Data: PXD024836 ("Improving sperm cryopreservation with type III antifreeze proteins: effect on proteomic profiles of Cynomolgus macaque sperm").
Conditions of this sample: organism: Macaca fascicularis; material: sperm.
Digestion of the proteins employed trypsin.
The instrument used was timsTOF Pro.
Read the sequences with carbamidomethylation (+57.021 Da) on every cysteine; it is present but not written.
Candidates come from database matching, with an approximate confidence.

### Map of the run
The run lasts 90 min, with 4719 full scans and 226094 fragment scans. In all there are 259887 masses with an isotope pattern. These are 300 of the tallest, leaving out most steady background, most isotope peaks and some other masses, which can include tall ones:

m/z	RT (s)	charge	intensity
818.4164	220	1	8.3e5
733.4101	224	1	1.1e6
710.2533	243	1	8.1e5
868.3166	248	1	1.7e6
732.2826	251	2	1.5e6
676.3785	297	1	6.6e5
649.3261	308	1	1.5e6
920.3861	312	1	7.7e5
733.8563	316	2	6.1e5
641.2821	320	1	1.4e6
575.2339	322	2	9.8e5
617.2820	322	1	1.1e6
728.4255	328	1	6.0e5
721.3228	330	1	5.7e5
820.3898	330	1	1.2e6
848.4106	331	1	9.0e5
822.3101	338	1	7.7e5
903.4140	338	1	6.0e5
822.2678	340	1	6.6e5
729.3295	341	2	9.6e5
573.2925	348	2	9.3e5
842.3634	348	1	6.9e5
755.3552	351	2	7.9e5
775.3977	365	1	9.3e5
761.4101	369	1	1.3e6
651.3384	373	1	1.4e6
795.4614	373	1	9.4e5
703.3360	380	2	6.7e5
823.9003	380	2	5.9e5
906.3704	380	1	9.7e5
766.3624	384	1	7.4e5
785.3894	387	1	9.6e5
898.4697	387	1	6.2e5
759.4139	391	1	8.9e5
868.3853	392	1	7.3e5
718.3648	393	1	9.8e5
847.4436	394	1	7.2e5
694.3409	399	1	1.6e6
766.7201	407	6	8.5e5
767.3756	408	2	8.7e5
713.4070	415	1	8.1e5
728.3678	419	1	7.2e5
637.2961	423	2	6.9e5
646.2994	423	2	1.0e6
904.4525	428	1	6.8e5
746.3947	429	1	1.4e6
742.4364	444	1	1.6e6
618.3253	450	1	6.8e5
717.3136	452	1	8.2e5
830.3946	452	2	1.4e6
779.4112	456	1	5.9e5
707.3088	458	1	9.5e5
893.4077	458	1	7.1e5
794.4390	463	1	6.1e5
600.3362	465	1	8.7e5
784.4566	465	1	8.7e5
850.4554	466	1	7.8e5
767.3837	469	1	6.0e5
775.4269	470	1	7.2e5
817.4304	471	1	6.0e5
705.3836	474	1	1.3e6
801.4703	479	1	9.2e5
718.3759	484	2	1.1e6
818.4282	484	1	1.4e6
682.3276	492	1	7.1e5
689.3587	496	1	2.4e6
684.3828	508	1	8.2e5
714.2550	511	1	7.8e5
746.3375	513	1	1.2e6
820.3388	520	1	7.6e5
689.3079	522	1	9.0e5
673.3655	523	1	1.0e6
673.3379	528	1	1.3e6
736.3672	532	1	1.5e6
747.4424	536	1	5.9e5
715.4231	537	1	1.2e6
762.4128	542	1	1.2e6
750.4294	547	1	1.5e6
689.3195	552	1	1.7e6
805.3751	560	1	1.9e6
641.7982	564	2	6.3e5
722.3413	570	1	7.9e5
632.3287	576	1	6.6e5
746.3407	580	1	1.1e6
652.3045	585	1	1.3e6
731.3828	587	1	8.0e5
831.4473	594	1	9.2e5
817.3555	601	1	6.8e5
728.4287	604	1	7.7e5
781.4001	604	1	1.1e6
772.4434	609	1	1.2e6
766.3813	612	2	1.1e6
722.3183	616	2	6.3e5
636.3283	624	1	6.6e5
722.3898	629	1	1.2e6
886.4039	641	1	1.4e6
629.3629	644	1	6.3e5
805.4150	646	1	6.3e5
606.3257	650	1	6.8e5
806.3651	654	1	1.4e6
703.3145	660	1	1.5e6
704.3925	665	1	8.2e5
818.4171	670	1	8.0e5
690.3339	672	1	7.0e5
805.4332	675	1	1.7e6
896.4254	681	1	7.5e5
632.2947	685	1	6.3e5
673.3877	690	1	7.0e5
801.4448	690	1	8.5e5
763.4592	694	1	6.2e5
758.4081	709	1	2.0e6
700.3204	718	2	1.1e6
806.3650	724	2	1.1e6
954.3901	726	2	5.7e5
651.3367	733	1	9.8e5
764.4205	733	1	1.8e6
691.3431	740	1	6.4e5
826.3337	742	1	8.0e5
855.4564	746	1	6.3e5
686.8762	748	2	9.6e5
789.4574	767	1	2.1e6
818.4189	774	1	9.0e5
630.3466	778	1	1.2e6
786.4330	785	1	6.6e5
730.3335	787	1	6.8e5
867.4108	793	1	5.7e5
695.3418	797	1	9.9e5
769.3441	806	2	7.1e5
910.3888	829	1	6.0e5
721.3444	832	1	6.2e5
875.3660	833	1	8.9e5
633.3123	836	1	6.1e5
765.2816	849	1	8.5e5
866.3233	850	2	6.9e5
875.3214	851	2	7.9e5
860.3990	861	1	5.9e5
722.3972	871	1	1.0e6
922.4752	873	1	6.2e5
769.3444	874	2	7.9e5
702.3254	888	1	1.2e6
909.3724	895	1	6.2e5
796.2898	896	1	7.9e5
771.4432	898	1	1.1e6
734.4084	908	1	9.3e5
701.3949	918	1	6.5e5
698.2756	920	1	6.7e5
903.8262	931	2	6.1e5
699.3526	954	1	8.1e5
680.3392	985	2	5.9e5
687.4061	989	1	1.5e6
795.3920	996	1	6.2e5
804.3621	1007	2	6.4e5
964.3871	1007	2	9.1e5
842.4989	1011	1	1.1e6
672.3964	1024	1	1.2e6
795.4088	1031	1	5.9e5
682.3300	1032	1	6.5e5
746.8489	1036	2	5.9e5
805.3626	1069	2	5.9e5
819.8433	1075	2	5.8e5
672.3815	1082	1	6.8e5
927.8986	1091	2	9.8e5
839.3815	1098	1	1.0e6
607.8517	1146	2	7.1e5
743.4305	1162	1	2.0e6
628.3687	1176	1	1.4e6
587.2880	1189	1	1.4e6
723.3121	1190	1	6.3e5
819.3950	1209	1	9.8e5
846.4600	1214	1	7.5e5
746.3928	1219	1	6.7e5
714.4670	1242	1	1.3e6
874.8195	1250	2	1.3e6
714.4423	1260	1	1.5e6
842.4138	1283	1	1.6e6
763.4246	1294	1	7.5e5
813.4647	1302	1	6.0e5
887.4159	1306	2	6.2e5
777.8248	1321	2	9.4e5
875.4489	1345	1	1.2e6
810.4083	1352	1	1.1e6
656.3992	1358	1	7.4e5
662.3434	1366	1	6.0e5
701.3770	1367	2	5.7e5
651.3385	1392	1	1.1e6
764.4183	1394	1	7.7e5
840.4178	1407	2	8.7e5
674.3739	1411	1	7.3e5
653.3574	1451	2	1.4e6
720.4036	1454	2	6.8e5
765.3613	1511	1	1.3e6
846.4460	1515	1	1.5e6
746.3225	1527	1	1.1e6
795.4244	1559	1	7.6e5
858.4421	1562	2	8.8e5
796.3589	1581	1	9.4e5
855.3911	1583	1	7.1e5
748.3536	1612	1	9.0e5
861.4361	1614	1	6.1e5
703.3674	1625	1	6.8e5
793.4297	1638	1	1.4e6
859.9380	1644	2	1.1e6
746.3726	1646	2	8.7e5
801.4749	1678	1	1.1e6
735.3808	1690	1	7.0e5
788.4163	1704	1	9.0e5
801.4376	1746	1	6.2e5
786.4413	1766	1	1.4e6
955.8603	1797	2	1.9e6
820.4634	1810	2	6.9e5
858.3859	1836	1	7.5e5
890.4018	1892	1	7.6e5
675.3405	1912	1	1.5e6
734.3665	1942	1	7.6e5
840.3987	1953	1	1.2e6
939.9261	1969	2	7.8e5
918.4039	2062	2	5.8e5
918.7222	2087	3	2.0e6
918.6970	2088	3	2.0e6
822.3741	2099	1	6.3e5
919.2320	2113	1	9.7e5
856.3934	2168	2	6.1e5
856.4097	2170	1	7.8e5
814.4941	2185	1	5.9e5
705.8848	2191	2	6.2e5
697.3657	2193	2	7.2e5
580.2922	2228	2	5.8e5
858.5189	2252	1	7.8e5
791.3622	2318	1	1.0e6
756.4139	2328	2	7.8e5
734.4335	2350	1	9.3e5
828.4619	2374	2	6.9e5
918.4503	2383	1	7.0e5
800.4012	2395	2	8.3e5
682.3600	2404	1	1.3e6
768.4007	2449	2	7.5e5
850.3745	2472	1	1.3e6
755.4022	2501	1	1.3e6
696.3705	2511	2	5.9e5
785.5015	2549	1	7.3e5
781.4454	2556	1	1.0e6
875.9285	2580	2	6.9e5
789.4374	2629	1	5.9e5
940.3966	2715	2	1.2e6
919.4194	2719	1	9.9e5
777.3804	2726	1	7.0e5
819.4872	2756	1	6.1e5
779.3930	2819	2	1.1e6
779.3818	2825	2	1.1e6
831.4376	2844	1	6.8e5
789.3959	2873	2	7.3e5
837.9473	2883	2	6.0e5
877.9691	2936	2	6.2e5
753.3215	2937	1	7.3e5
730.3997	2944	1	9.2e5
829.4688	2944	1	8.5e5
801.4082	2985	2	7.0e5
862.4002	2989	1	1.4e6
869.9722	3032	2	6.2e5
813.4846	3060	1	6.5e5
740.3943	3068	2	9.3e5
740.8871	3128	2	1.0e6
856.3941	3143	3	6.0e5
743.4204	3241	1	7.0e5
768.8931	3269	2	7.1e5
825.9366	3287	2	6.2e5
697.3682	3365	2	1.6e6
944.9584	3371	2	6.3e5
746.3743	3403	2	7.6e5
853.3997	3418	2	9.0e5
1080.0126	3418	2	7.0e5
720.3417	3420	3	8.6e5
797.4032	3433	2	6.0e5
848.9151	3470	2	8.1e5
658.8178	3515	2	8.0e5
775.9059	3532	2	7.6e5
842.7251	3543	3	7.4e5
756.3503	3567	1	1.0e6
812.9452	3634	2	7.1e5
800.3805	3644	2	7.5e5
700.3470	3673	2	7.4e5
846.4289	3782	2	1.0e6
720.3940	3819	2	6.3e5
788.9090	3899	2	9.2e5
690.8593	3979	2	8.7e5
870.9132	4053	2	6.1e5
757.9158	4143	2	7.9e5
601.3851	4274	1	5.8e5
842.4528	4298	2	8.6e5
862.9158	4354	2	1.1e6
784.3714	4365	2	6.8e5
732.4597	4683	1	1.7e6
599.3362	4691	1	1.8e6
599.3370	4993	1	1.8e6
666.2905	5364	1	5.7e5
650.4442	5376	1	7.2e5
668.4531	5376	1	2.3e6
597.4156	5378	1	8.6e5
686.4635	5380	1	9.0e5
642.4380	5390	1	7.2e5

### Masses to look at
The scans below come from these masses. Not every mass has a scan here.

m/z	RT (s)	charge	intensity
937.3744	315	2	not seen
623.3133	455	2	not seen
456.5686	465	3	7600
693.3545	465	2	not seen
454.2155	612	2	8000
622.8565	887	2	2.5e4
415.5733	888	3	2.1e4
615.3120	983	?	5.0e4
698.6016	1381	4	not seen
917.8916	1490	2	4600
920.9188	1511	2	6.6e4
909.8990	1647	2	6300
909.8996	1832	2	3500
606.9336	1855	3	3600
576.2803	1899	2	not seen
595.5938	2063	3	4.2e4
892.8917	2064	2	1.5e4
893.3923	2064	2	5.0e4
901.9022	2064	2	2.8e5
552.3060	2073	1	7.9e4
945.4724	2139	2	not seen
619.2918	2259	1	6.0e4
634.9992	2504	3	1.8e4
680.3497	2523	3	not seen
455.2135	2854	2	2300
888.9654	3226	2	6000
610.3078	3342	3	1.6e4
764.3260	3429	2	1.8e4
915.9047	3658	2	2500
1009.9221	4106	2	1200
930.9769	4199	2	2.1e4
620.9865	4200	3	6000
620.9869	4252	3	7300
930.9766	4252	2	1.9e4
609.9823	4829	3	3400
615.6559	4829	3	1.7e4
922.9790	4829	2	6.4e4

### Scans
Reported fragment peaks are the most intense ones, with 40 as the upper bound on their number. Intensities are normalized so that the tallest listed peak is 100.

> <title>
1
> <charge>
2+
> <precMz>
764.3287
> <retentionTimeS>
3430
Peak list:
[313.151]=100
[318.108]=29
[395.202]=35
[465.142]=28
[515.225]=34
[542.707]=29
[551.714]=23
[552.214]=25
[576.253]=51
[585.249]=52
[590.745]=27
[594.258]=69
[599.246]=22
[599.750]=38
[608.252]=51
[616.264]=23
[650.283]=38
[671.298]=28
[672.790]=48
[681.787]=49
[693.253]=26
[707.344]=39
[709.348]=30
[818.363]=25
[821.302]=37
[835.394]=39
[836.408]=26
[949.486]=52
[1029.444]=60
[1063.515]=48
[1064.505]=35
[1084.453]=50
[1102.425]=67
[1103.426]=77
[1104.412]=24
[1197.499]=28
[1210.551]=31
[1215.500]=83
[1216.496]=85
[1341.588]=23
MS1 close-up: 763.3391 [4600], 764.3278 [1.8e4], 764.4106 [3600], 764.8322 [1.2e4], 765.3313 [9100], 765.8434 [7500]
Match: GEMM[Oxidation]DLQHGSLFF 0.99
Interpreted peaks:
313.15  y2
707.34  y6
835.39  y7
1063.52  y9
1210.55  y10
1341.59  y11
671.30  y11^2
318.11  b3
465.14  b4
693.25  b6
821.30  b7
1102.43  b10
551.71  b10^2
1215.50  b11
608.25  b11^2
681.79  b12^2
818.36  y7-17
542.71  b10-18^2
1197.50  b11-18
599.25  b11-18^2
599.75  b11-17^2
672.79  b12-18^2
395.20  int(HGSL)
552.21  b10^2 isotope
1103.43  b10 isotope
1216.50  b11 isotope

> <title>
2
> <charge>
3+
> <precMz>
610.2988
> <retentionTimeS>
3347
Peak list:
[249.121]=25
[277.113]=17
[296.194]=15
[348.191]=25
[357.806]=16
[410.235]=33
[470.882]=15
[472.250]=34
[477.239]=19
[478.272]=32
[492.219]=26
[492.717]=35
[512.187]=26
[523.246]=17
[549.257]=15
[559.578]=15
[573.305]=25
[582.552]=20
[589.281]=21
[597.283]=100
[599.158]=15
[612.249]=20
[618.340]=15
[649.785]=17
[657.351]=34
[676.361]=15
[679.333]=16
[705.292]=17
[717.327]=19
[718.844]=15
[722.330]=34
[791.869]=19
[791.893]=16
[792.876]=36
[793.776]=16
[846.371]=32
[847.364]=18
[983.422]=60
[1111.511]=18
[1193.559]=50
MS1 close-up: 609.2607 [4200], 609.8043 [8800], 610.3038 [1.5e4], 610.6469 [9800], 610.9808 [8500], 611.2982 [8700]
Match: FVFEIPLHEMNPNNK 0.99
Interpreted peaks:
472.25  y4
717.33  y6
846.37  y7
983.42  y8
492.22  y8^2
1193.56  y10
597.28  y10^2
791.89  y13^2
523.25  b4
679.33  b11^2
718.84  b12-18^2
477.24  int(PLHE)
512.19  int(HEMN)

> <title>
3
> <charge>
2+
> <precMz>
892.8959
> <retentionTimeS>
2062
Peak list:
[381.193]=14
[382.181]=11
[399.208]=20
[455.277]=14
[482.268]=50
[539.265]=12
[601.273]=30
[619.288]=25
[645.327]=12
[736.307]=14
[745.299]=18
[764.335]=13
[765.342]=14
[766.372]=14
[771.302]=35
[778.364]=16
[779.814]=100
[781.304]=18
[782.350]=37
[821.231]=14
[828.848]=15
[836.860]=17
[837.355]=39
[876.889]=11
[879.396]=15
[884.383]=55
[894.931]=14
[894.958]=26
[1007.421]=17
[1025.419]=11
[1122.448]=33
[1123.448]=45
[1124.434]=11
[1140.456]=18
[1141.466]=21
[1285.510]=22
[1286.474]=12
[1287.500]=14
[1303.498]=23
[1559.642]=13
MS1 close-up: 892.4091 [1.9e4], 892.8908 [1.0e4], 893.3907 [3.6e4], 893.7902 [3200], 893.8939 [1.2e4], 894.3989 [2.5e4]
Match: LISWYDNE[Dehydrated]YGYSHR 0.65; LIS[Dehydrated]WYDNEYGYSHR 0.20
Interpreted peaks (first sequence):
399.21  y3
619.29  y5
782.35  y6
1007.42  y8
1122.45  y9
1285.51  y10
779.81  y12^2
778.36  b6
381.19  y3-18
382.18  y3-17
601.27  y5-18
764.34  y6-18
771.30  y12-17^2
482.27  b4-18
645.33  b5-18
884.38  prec-17^2
1123.45  y9 isotope

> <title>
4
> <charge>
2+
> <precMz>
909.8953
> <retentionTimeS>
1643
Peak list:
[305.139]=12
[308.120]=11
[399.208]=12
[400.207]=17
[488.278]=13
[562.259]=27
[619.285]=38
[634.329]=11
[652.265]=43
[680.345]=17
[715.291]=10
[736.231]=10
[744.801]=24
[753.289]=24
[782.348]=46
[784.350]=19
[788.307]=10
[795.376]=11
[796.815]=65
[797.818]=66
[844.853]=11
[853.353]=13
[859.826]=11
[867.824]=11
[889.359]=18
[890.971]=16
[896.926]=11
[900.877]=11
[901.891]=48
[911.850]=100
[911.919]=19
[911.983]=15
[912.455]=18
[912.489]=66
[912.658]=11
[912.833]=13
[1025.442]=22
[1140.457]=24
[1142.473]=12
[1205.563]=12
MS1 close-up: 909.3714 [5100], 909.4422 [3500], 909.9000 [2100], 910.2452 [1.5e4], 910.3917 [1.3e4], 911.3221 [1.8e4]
Match: LISW[Oxidation]YDNEYGYSHR 0.75
Interpreted peaks:
399.21  y3
562.26  y4
619.29  y5
782.35  y6
1025.44  y8
1140.46  y9
652.27  y10^2
753.29  y11^2
796.82  y12^2
853.35  y13^2
744.80  y11-17^2
788.31  y12-17^2
844.85  y13-17^2
900.88  prec-18^2
308.12  int(GYS)

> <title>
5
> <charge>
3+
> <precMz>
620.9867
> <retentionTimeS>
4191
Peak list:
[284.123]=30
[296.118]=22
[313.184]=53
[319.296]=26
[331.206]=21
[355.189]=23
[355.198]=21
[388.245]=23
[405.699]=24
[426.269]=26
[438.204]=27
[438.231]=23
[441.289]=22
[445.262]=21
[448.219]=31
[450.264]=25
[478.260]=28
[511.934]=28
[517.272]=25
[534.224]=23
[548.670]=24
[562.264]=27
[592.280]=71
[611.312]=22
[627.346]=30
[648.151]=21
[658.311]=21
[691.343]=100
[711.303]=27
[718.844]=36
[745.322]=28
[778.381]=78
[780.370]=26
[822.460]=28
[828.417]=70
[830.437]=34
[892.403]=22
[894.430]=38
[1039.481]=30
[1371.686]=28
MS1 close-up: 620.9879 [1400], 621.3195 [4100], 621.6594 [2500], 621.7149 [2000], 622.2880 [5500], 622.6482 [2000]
Match: VVNLPADLFNSVM[Oxidation]NVGR 0.90
Interpreted peaks:
331.21  y3
592.28  y5
691.34  y6
778.38  y7
1039.48  y9
313.18  b3
426.27  b4
822.46  b8
627.35  y6-64
828.42  y8-64
438.20  y8-17^2
1371.69  y13-64
284.12  int(PAD)
658.31  int(PADLFN)

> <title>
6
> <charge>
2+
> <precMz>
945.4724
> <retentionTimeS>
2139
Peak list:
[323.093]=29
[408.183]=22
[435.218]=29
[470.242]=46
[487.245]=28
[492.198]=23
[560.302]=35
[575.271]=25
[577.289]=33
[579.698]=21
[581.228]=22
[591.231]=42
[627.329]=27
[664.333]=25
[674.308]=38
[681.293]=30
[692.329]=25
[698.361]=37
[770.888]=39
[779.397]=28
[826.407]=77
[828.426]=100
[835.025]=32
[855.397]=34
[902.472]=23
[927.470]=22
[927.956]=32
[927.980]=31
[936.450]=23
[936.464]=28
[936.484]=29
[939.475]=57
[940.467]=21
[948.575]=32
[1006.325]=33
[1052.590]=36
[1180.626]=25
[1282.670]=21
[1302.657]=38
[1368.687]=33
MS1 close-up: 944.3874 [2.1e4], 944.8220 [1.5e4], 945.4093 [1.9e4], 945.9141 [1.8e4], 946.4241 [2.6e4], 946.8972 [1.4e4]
Match: SFVTSSTQILEHQDAVK 0.99
Interpreted peaks:
560.30  y5
826.41  y7
939.48  y8
470.24  y8^2
1052.59  y9
1180.63  y10
1368.69  y12
828.43  y15^2
435.22  b4
692.33  b7-18
936.48  prec-18^2

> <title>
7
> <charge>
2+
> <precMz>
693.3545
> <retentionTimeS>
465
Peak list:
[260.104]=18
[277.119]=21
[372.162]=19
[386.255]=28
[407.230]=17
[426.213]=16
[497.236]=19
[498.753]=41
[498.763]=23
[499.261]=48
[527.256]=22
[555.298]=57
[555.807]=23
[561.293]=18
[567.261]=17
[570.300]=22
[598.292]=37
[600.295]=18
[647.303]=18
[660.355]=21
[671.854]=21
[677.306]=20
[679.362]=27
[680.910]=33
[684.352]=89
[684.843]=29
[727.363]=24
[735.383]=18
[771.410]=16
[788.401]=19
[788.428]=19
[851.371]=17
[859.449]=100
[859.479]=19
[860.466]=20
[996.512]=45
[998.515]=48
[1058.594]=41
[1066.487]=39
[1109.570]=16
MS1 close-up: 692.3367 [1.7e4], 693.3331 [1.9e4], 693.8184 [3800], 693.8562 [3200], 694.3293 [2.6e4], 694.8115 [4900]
Match: EFLHAQEEVKR 0.99
Interpreted peaks:
660.36  y5
788.43  y6
859.45  y7
996.51  y8
498.76  y8^2
555.30  y9^2
277.12  b2
527.26  b4
598.29  b5
771.41  y6-17
1066.49  b9-17
499.26  a4
570.30  a5
684.35  prec-18^2
684.84  prec-17^2

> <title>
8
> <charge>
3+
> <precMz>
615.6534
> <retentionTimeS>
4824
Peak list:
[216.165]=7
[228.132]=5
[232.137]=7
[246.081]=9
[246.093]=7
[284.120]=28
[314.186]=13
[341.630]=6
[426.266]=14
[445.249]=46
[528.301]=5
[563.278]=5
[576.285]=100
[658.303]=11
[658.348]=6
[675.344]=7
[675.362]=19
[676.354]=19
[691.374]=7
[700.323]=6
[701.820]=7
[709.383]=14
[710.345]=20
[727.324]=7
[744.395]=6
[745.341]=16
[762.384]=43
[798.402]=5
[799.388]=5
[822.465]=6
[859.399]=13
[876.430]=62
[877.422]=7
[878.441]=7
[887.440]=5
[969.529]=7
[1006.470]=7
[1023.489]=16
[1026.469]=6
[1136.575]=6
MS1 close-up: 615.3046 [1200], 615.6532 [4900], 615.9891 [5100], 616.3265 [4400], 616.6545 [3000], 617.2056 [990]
Against scan 5, this peptide measures about 16.00 Da lighter. The peaks in common include that scan's b4 and b8. Moved by the same mass: that scan's y5 to 576.29, y7 to 762.38, y9 to 1023.49.
Match: VVNLPADLFNSVMNVGR 0.99
Interpreted peaks:
232.14  y2
445.25  y4
576.29  y5
675.36  y6
762.38  y7
876.43  y8
1023.49  y9
1136.58  y10
710.35  y13^2
426.27  b4
709.38  b7
822.47  b8
969.53  b9
314.19  y3-17
859.40  y8-17
1006.47  y9-17
691.37  b7-18
228.13  int(NL)
284.12  int(PAD)

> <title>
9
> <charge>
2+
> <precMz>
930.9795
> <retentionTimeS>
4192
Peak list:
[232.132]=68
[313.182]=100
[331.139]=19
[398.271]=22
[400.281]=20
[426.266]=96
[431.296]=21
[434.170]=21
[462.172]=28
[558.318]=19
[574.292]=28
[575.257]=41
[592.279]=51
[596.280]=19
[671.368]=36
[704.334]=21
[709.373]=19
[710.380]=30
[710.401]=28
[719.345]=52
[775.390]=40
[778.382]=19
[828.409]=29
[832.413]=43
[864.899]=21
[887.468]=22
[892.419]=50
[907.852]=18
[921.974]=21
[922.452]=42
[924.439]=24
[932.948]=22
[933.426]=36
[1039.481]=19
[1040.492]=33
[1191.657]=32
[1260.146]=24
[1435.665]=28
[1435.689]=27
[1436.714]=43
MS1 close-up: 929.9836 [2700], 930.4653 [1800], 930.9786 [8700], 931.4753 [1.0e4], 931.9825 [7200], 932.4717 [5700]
Same neutral mass as scan 5, at another charge and at about the same time. Shared peaks include that scan's b3, b4, y5, y7 and y9.
Match: VVNLPADLFNSVM[Oxidation]NVGR 0.90
Interpreted peaks:
592.28  y5
778.38  y7
892.42  y8
1039.48  y9
1435.69  y13
313.18  b3
426.27  b4
709.37  b7
575.26  y5-17
398.27  a4
921.97  prec-18^2
922.45  prec-17^2

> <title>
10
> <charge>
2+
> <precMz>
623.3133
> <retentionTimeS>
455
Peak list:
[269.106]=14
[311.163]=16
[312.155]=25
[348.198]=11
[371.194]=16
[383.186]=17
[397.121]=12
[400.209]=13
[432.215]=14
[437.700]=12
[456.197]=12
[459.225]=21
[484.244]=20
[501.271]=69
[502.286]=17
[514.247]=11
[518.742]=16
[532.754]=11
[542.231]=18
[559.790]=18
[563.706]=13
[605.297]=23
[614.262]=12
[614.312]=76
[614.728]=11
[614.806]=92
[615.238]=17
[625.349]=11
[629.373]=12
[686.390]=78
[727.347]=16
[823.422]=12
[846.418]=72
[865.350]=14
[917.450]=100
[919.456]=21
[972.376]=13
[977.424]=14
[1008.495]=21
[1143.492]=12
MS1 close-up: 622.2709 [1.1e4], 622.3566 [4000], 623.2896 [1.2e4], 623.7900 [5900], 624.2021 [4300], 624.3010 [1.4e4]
Match: QSLACGKPTQR 0.99
Interpreted peaks:
501.27  y4
629.37  y5
686.39  y6
846.42  y7
917.45  y8
459.23  y8^2
400.21  b4
484.24  y4-17
311.16  b3-18
312.16  b3-17
383.19  b4-17
542.23  b5-18
727.35  b7-18
614.31  prec-18^2
614.81  prec-17^2

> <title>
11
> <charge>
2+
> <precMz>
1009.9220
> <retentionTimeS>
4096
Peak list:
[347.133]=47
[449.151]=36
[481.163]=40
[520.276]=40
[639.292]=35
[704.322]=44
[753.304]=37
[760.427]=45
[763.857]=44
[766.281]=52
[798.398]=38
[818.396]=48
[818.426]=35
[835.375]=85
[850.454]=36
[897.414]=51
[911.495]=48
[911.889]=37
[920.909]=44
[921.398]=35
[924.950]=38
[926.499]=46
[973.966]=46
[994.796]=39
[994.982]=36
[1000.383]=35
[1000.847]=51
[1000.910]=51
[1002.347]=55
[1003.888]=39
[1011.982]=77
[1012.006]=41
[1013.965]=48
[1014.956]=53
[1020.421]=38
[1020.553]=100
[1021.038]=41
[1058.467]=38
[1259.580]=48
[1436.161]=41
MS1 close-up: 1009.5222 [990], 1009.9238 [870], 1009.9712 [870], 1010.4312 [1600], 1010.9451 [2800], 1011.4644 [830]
Match: FGNCGTEYCLFQHILC 0.40
Interpreted peaks:
766.28  b7
920.91  b15^2
911.89  b15-18^2
1000.91  prec-18^2

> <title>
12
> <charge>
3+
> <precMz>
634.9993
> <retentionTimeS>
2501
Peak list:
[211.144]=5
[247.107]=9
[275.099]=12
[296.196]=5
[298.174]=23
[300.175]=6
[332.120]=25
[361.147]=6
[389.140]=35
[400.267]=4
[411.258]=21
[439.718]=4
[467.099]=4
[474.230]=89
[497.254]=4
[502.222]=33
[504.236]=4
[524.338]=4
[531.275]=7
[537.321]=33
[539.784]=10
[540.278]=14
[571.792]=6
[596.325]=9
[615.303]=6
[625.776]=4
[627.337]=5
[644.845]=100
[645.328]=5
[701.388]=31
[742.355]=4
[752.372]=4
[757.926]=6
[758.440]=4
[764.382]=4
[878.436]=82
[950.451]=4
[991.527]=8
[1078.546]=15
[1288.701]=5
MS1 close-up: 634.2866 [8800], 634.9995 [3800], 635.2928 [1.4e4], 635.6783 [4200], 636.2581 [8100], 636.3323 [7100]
Match: [Glu->pyro-Glu]-EYGGIIPISLPEDHRPK 0.75
Interpreted peaks:
400.27  y3
537.32  y4
878.44  y7
439.72  y7^2
991.53  y8
1078.55  y9
539.78  y9^2
596.33  y10^2
1288.70  y11
644.85  y11^2
701.39  y12^2
757.93  y13^2
275.10  b2
332.12  b3
389.14  b4
502.22  b5
615.30  b6
752.37  b14^2
531.28  y9-17^2
247.11  a2
361.15  a4
474.23  a5
211.14  int(IP)
298.17  int(PIS)
411.26  int(IPIS)

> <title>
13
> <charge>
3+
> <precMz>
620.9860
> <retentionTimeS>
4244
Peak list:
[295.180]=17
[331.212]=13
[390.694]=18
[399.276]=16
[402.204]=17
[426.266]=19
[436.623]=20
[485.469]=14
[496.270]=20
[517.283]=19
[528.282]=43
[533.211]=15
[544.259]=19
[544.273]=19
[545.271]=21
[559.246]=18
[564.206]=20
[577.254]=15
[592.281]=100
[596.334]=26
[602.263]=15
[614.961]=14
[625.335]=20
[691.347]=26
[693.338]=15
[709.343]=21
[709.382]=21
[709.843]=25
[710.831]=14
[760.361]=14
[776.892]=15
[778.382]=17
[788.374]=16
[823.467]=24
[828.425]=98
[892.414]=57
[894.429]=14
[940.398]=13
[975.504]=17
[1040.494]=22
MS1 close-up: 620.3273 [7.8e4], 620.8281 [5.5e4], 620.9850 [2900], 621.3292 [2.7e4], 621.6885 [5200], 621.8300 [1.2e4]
The same precursor as scan 5. The peaks in common include scan 5's b4, y5, y6 and y7.
Match: VVNLPADLFNSVM[Oxidation]NVGR 0.90
Interpreted peaks:
592.28  y5
691.35  y6
778.38  y7
892.41  y8
426.27  b4
709.38  b7
528.28  y5-64
760.36  y7-18
828.43  y8-64
709.34  y13-18^2
709.84  y13-17^2
544.27  int(PADLF)

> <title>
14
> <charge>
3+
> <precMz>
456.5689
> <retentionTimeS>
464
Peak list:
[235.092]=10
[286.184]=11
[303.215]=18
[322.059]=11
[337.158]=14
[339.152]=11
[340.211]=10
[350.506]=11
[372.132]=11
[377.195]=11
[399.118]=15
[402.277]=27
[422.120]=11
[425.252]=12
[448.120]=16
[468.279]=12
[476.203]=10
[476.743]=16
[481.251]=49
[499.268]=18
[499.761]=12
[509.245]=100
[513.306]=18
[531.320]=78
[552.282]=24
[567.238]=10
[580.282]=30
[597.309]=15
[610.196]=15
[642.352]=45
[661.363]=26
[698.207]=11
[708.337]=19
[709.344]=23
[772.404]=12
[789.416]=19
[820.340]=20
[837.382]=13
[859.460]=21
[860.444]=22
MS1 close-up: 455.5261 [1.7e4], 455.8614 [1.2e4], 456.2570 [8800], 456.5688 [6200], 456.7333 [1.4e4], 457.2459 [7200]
Relative to scan 7, the neutral mass is about 18.01 Da lighter. Shared peaks include that scan's y7. Shifted by that mass: scan 7's b4 to 509.25, b5 to 580.28.
Match: [Glu->pyro-Glu]-EFLHAQEEVKR 0.70
Interpreted peaks:
303.22  y2
402.28  y3
531.32  y4
859.46  y7
509.25  b4
580.28  b5
708.34  b6
837.38  b7
286.18  y2-17
513.31  y4-18
642.35  y5-18
820.34  b7-17
481.25  a4
337.16  int(HAQ)

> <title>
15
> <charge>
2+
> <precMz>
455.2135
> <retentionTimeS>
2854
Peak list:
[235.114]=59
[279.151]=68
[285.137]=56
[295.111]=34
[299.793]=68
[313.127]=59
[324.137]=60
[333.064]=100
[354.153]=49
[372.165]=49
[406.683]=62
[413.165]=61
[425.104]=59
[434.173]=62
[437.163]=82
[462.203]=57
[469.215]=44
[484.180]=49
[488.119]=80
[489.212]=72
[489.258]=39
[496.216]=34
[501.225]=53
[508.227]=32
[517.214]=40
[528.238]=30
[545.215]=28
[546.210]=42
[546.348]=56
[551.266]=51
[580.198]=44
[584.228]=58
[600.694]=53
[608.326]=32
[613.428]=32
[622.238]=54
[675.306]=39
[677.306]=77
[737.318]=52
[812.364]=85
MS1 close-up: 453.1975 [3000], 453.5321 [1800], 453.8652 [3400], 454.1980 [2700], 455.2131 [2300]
Match: PHFSYMK 0.75
Interpreted peaks:
528.24  y4
675.31  y5
812.36  y6
406.68  y6^2
469.22  b4
235.11  b4^2

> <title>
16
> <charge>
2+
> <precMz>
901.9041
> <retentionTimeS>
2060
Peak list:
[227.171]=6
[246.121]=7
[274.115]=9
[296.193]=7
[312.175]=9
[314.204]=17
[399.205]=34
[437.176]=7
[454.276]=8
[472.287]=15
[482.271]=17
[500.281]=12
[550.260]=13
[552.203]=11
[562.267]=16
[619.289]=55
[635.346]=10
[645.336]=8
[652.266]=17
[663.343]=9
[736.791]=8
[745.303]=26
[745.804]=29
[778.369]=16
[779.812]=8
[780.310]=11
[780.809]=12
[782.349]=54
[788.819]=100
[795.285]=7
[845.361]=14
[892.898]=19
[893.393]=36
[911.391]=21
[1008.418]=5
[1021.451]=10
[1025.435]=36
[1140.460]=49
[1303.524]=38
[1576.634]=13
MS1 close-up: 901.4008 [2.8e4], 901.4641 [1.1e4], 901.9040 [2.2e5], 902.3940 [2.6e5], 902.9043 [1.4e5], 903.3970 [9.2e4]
Match: LISWYDNEYGYSHR 0.99
Interpreted peaks:
312.18  y2
399.21  y3
562.27  y4
619.29  y5
782.35  y6
911.39  y7
1025.44  y8
1140.46  y9
1303.52  y10
652.27  y10^2
745.30  y11^2
1576.63  y12
788.82  y12^2
845.36  y13^2
227.17  b2
314.20  b3
500.28  b4
663.34  b5
778.37  b6
1021.45  b8
736.79  y11-17^2
779.81  y12-18^2
780.31  y12-17^2
296.19  b3-18
482.27  b4-18
645.34  b5-18
472.29  a4
635.35  a5
892.90  prec-18^2
893.39  prec-17^2
246.12  int(SW-28)
274.12  int(SW)
437.18  int(SWY)
550.26  int(ISWY)
552.20  int(SWYD)
745.80  y11^2 isotope
780.81  y12-17^2 isotope

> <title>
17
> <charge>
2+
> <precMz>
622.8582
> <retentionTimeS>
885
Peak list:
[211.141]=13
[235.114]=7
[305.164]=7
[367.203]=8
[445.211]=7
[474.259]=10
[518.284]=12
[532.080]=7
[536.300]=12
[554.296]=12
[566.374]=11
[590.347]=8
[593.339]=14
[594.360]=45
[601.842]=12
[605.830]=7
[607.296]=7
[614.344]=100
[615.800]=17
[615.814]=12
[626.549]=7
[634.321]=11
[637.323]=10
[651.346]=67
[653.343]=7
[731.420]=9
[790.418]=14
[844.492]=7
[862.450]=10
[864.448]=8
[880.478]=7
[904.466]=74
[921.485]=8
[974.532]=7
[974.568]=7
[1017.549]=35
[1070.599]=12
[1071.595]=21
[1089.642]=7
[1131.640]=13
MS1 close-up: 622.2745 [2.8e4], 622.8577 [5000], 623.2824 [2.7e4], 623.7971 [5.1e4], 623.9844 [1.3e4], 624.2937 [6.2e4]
Match: PLINRPHLER 0.99
Interpreted peaks:
554.30  y4
651.35  y5
921.49  y7
211.14  b2
594.36  b5
1070.60  b9
634.32  y5-17
790.42  y6-17
904.47  y7-17
1017.55  y8-17
614.34  prec-17^2
235.11  int(PH)

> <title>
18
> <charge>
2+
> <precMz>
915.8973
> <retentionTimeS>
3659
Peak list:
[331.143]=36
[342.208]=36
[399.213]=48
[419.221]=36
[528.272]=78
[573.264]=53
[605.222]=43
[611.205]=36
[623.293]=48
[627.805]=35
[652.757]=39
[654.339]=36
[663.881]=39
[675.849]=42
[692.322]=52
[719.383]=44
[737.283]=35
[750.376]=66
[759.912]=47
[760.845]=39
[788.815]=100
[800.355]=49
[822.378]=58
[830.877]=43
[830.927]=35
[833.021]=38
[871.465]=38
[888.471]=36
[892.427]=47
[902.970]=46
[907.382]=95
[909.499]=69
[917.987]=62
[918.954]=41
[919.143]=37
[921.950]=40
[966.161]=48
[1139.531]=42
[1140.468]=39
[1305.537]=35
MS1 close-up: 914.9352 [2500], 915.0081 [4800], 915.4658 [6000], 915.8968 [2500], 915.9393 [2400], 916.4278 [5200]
Match: no reliable match

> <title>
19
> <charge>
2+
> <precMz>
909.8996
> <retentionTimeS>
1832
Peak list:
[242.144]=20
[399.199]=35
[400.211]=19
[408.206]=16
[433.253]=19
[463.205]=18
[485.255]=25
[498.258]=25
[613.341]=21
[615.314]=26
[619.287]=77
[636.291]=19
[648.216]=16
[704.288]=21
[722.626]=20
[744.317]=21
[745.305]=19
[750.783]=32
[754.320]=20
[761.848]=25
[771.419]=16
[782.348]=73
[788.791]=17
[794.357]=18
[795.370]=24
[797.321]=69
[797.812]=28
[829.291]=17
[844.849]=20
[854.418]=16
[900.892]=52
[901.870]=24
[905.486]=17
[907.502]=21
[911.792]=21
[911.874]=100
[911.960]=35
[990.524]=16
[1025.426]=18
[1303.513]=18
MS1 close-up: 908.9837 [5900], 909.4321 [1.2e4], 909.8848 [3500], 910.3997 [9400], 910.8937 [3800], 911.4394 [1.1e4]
Match: LISW[Oxidation]YDNEYGYSHR 0.30
Interpreted peaks:
399.20  y3
619.29  y5
782.35  y6
1025.43  y8
1303.51  y10
794.36  b6
844.85  y13-17^2
498.26  b4-18
900.89  prec-18^2

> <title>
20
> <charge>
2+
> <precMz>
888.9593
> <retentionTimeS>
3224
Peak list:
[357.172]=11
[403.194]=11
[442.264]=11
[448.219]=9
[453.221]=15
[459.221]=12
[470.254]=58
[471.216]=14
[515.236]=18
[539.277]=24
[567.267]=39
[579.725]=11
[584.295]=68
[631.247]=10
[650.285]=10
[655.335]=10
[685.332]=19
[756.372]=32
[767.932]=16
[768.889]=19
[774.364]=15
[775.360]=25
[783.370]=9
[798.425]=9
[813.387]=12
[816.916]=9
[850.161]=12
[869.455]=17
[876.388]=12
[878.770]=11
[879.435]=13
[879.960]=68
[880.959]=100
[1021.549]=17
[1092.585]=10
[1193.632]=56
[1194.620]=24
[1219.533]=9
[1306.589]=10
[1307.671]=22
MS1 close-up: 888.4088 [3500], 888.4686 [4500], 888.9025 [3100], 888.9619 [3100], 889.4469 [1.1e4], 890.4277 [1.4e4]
Match: QDLLNPNLLAGIHCAK 0.90
Interpreted peaks:
515.24  y4
685.33  y6
756.37  y7
869.46  y8
1193.63  y11
1307.67  y12
357.17  b3
470.25  b4
584.30  b5
1021.55  b9
1092.59  b10
567.27  b5-17
879.96  prec-18^2

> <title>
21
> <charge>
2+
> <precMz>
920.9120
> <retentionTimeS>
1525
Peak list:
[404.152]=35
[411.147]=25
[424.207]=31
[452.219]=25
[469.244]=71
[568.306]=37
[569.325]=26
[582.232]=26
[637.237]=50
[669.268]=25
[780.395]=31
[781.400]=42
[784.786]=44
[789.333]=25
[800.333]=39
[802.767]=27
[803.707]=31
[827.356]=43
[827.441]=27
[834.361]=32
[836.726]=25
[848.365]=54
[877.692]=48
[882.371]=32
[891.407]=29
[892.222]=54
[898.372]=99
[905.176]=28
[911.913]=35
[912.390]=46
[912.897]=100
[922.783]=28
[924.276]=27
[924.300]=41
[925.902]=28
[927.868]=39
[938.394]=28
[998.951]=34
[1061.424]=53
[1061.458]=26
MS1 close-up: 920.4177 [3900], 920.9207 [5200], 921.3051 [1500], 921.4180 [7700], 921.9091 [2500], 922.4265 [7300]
Match: WGNHSSTQYPDVNHAK 0.65
Interpreted peaks:
469.24  y4
568.31  y5
780.40  y7
582.23  b5
669.27  b6
898.37  b8
1061.46  b9
452.22  y4-17
911.91  prec-18^2
912.39  prec-17^2
912.90  prec-17^2 isotope

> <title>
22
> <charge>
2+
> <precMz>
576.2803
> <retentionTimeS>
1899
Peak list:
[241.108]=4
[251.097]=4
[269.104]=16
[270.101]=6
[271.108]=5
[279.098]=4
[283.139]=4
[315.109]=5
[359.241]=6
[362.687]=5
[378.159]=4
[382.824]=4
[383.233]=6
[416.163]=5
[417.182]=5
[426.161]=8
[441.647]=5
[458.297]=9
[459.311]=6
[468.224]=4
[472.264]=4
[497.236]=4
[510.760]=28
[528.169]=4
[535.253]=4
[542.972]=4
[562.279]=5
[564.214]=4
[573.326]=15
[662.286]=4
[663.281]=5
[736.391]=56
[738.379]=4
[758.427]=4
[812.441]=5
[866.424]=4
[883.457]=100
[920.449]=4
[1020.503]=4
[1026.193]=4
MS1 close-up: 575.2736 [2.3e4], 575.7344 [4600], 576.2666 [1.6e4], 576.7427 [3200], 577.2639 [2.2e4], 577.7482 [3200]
Match: MHFYDVIAR 0.99
Interpreted peaks:
359.24  y3
458.30  y4
573.33  y5
736.39  y6
883.46  y7
1020.50  y8
510.76  y8^2
269.10  b2
866.42  y7-17
251.10  b2-18
241.11  a2
378.16  int(YDV)
426.16  int(FYD)

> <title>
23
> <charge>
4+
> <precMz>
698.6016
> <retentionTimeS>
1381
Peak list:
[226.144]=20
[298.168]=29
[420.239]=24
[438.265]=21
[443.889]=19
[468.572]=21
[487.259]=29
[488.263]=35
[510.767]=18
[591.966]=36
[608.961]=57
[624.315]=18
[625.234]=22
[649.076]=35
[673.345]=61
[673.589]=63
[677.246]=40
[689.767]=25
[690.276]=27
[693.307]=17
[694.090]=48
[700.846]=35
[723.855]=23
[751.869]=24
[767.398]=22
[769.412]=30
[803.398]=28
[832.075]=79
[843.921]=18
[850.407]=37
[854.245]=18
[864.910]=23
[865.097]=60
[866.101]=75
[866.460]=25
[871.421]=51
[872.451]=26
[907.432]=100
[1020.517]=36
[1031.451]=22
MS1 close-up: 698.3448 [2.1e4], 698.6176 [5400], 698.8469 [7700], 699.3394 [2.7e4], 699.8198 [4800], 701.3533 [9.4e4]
Match: TPVSSLRPEPPETGVSHLGPEHPNTR 0.90
Interpreted peaks:
487.26  y4
624.32  y5
850.41  y7
907.43  y8
1020.52  y9
510.77  y9^2
700.85  y13^2
608.96  y17^3
832.08  y23^3
865.10  y24^3
649.08  y24^4
298.17  b3
694.09  prec-18^4

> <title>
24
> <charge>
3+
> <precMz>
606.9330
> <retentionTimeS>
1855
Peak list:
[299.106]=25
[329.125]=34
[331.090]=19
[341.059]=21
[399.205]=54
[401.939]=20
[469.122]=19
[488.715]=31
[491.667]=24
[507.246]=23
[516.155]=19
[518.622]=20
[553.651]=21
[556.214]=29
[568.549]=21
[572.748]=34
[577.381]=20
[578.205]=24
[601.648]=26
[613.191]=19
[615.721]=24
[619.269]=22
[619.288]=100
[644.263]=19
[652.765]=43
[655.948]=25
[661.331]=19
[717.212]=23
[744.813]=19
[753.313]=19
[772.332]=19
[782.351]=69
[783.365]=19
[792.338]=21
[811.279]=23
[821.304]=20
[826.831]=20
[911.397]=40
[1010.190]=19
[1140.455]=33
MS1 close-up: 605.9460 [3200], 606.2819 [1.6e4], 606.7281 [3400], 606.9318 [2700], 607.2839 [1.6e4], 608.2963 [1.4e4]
Match: LISW[Oxidation]YDNEYGYSHR 0.40
Interpreted peaks:
399.21  y3
619.29  y5
782.35  y6
911.40  y7
1140.46  y9
753.31  y11^2
661.33  b5-18

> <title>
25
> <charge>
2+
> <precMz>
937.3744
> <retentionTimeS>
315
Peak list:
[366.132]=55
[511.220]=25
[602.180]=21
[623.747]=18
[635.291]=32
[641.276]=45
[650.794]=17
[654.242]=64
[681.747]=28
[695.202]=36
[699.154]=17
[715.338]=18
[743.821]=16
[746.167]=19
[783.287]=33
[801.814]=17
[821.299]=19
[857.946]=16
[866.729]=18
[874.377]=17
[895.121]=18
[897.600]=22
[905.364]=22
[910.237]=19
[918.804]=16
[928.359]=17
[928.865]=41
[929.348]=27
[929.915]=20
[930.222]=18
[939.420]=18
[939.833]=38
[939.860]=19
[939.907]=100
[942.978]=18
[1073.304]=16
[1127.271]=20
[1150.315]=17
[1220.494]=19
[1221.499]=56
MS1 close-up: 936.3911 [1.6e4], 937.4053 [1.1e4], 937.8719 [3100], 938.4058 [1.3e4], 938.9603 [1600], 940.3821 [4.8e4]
Match: no confident match

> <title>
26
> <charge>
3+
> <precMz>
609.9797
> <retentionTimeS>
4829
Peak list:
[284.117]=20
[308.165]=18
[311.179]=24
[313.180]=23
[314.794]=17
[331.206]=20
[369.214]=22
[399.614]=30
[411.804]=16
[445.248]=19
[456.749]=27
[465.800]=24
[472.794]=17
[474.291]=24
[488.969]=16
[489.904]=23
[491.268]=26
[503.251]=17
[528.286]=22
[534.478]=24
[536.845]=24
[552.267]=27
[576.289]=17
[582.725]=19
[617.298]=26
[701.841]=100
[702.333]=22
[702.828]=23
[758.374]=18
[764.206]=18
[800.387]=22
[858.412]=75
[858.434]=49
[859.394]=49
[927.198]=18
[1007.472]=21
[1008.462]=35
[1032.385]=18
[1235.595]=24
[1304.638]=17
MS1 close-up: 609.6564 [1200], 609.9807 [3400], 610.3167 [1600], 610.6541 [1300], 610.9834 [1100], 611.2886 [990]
Match: VVNLPADLFN[Ammonia-loss]SVMNVGR 0.40
Interpreted peaks:
331.21  y3
445.25  y4
576.29  y5
859.39  y8
701.84  y13^2
758.37  y14^2
313.18  b3

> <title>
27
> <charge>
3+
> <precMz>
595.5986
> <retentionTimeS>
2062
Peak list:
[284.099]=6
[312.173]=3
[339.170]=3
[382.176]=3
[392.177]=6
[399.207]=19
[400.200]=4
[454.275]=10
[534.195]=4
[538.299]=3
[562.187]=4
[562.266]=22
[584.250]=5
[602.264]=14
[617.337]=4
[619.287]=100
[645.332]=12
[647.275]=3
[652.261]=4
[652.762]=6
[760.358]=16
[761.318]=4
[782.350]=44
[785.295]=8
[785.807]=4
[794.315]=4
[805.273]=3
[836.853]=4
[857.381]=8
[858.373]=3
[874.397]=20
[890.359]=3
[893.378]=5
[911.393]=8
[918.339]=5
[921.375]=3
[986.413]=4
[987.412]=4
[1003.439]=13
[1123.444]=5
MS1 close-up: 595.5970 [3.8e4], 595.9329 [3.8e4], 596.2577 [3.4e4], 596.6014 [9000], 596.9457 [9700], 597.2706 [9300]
Relative to scan 16, the neutral mass is about 18.02 Da lighter. Recurring here: scan 16's y2, y3, y4, y5, y6, y7 and y10^2. Moved by the same mass: scan 16's b5 to 645.33, b6 to 760.36, b8 to 1003.44.
Match: LIS[Dehydrated]WYDNEYGYSHR 0.85
Interpreted peaks:
312.17  y2
399.21  y3
562.27  y4
619.29  y5
782.35  y6
911.39  y7
652.26  y10^2
645.33  b5
760.36  b6
874.40  b7
1003.44  b8
382.18  y3-17
602.26  y5-17
893.38  y7-18
857.38  b7-17
986.41  b8-17
617.34  a5
534.20  int(S[Dehydrated]WYD)
987.41  b8-17 isotope

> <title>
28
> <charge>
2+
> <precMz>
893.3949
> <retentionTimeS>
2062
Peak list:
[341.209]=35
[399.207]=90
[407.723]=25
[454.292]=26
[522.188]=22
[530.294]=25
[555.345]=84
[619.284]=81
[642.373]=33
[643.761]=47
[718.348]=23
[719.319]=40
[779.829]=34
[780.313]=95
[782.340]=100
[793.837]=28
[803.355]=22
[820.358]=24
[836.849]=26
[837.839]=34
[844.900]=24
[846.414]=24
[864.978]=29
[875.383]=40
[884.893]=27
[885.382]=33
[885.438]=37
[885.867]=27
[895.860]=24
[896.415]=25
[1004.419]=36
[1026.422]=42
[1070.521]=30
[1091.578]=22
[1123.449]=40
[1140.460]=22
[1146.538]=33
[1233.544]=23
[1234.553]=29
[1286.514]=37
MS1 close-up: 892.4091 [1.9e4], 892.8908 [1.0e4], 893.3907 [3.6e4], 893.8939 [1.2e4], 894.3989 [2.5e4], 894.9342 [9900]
Match: LISWYDN[Ammonia-loss]EYGYSHR 0.35
Interpreted peaks:
399.21  y3
619.28  y5
782.34  y6
1123.45  y9
1286.51  y10
643.76  y10^2
780.31  y12^2
836.85  y13^2
875.38  b7
1004.42  b8
884.89  prec-17^2

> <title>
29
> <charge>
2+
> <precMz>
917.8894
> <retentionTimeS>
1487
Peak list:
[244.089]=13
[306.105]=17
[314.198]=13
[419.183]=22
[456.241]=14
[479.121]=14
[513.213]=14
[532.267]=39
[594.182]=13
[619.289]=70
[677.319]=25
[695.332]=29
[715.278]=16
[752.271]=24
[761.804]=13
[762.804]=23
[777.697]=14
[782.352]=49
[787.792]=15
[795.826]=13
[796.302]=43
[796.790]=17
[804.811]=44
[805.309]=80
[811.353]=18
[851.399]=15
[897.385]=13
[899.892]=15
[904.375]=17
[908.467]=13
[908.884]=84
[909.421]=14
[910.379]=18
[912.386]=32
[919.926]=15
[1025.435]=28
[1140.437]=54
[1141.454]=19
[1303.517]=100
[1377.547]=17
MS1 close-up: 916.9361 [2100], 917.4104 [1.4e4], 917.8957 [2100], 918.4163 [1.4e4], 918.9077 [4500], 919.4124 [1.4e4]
Match: LISW[Dioxidation]YDNEYGYSHR 0.40
Interpreted peaks:
619.29  y5
782.35  y6
1025.44  y8
513.21  y8^2
1140.44  y9
1303.52  y10
804.81  y12^2
314.20  b3
532.27  b4
695.33  b5
796.30  y12-17^2
677.32  b5-18
908.88  prec-18^2
244.09  int(NE)
306.11  int(SW[Dioxidation])
805.31  y12^2 isotope

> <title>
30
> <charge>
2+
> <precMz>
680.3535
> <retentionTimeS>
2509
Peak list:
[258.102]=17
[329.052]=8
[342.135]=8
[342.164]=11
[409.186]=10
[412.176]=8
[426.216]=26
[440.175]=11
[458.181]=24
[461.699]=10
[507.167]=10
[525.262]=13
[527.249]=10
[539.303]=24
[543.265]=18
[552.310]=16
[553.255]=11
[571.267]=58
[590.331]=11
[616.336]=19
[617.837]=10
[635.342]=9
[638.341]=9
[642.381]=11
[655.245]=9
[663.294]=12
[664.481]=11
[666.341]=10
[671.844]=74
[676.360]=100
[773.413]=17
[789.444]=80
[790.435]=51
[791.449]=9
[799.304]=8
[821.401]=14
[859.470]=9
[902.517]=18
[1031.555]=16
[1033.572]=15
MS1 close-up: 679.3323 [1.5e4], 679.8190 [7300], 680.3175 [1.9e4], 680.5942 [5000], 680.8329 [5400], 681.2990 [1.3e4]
Match: EGAAELIHLNHR 0.99
Interpreted peaks:
426.22  y3
539.30  y4
676.36  y5
789.44  y6
902.52  y7
1031.56  y8
258.10  b3
458.18  b5
571.27  b6
821.40  b8
409.19  y3-17
440.18  b5-18
553.26  b6-18
666.34  b7-18
671.84  prec-17^2

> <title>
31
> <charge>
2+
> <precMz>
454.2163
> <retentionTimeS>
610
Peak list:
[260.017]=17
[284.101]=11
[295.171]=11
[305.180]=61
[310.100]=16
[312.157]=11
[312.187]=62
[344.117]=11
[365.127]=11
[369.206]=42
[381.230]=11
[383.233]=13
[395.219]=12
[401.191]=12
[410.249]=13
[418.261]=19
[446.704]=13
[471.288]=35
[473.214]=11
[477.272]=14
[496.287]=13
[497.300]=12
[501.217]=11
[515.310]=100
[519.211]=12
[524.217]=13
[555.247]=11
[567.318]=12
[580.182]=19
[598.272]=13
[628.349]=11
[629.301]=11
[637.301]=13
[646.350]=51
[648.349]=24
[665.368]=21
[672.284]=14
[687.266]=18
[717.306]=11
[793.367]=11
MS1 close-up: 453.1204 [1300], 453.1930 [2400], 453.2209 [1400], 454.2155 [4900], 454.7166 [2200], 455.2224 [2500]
Match: CTMPLTGK 0.99
Interpreted peaks:
305.18  y3
418.26  y4
515.31  y5
646.35  y6
497.30  y5-18
628.35  y6-18
365.13  a3

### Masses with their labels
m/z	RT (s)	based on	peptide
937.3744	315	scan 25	no label
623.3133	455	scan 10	QSLACGKPTQR
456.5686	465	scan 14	[Glu->pyro-Glu]-EFLHAQEEVKR (uncertain)
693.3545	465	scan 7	EFLHAQEEVKR
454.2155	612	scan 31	CTMPLTGK
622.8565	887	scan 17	PLINRPHLER
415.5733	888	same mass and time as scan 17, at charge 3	PLINRPHLER
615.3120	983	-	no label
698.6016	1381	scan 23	TPVSSLRPEPPETGVSHLGPEHPNTR
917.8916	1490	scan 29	LISW[Dioxidation]YDNEYGYSHR (only a guess)
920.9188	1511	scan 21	WGNHSSTQYPDVNHAK (uncertain)
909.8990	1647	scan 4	LISW[Oxidation]YDNEYGYSHR (uncertain)
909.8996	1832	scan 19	LISW[Oxidation]YDNEYGYSHR (only a guess)
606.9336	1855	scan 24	LISW[Oxidation]YDNEYGYSHR (only a guess)
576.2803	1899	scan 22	MHFYDVIAR
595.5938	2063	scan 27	LIS[Dehydrated]WYDNEYGYSHR
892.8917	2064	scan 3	LISWYDNE[Dehydrated]YGYSHR (uncertain)
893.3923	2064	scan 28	LISWYDN[Ammonia-loss]EYGYSHR (only a guess)
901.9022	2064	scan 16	LISWYDNEYGYSHR
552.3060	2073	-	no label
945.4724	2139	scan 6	SFVTSSTQILEHQDAVK
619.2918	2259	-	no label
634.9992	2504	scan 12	[Glu->pyro-Glu]-EYGGIIPISLPEDHRPK (uncertain)
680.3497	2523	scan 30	EGAAELIHLNHR
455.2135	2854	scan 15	PHFSYMK (uncertain)
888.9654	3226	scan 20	QDLLNPNLLAGIHCAK
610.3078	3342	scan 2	FVFEIPLHEMNPNNK
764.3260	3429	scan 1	GEMM[Oxidation]DLQHGSLFF
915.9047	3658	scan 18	no label
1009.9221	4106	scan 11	FGNCGTEYCLFQHILC (only a guess)
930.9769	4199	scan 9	VVNLPADLFNSVM[Oxidation]NVGR
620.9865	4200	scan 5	VVNLPADLFNSVM[Oxidation]NVGR
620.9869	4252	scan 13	VVNLPADLFNSVM[Oxidation]NVGR
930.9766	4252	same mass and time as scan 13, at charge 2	VVNLPADLFNSVM[Oxidation]NVGR
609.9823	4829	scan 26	VVNLPADLFN[Ammonia-loss]SVMNVGR (only a guess)
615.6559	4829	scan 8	VVNLPADLFNSVMNVGR
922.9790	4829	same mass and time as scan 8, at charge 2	VVNLPADLFNSVMNVGR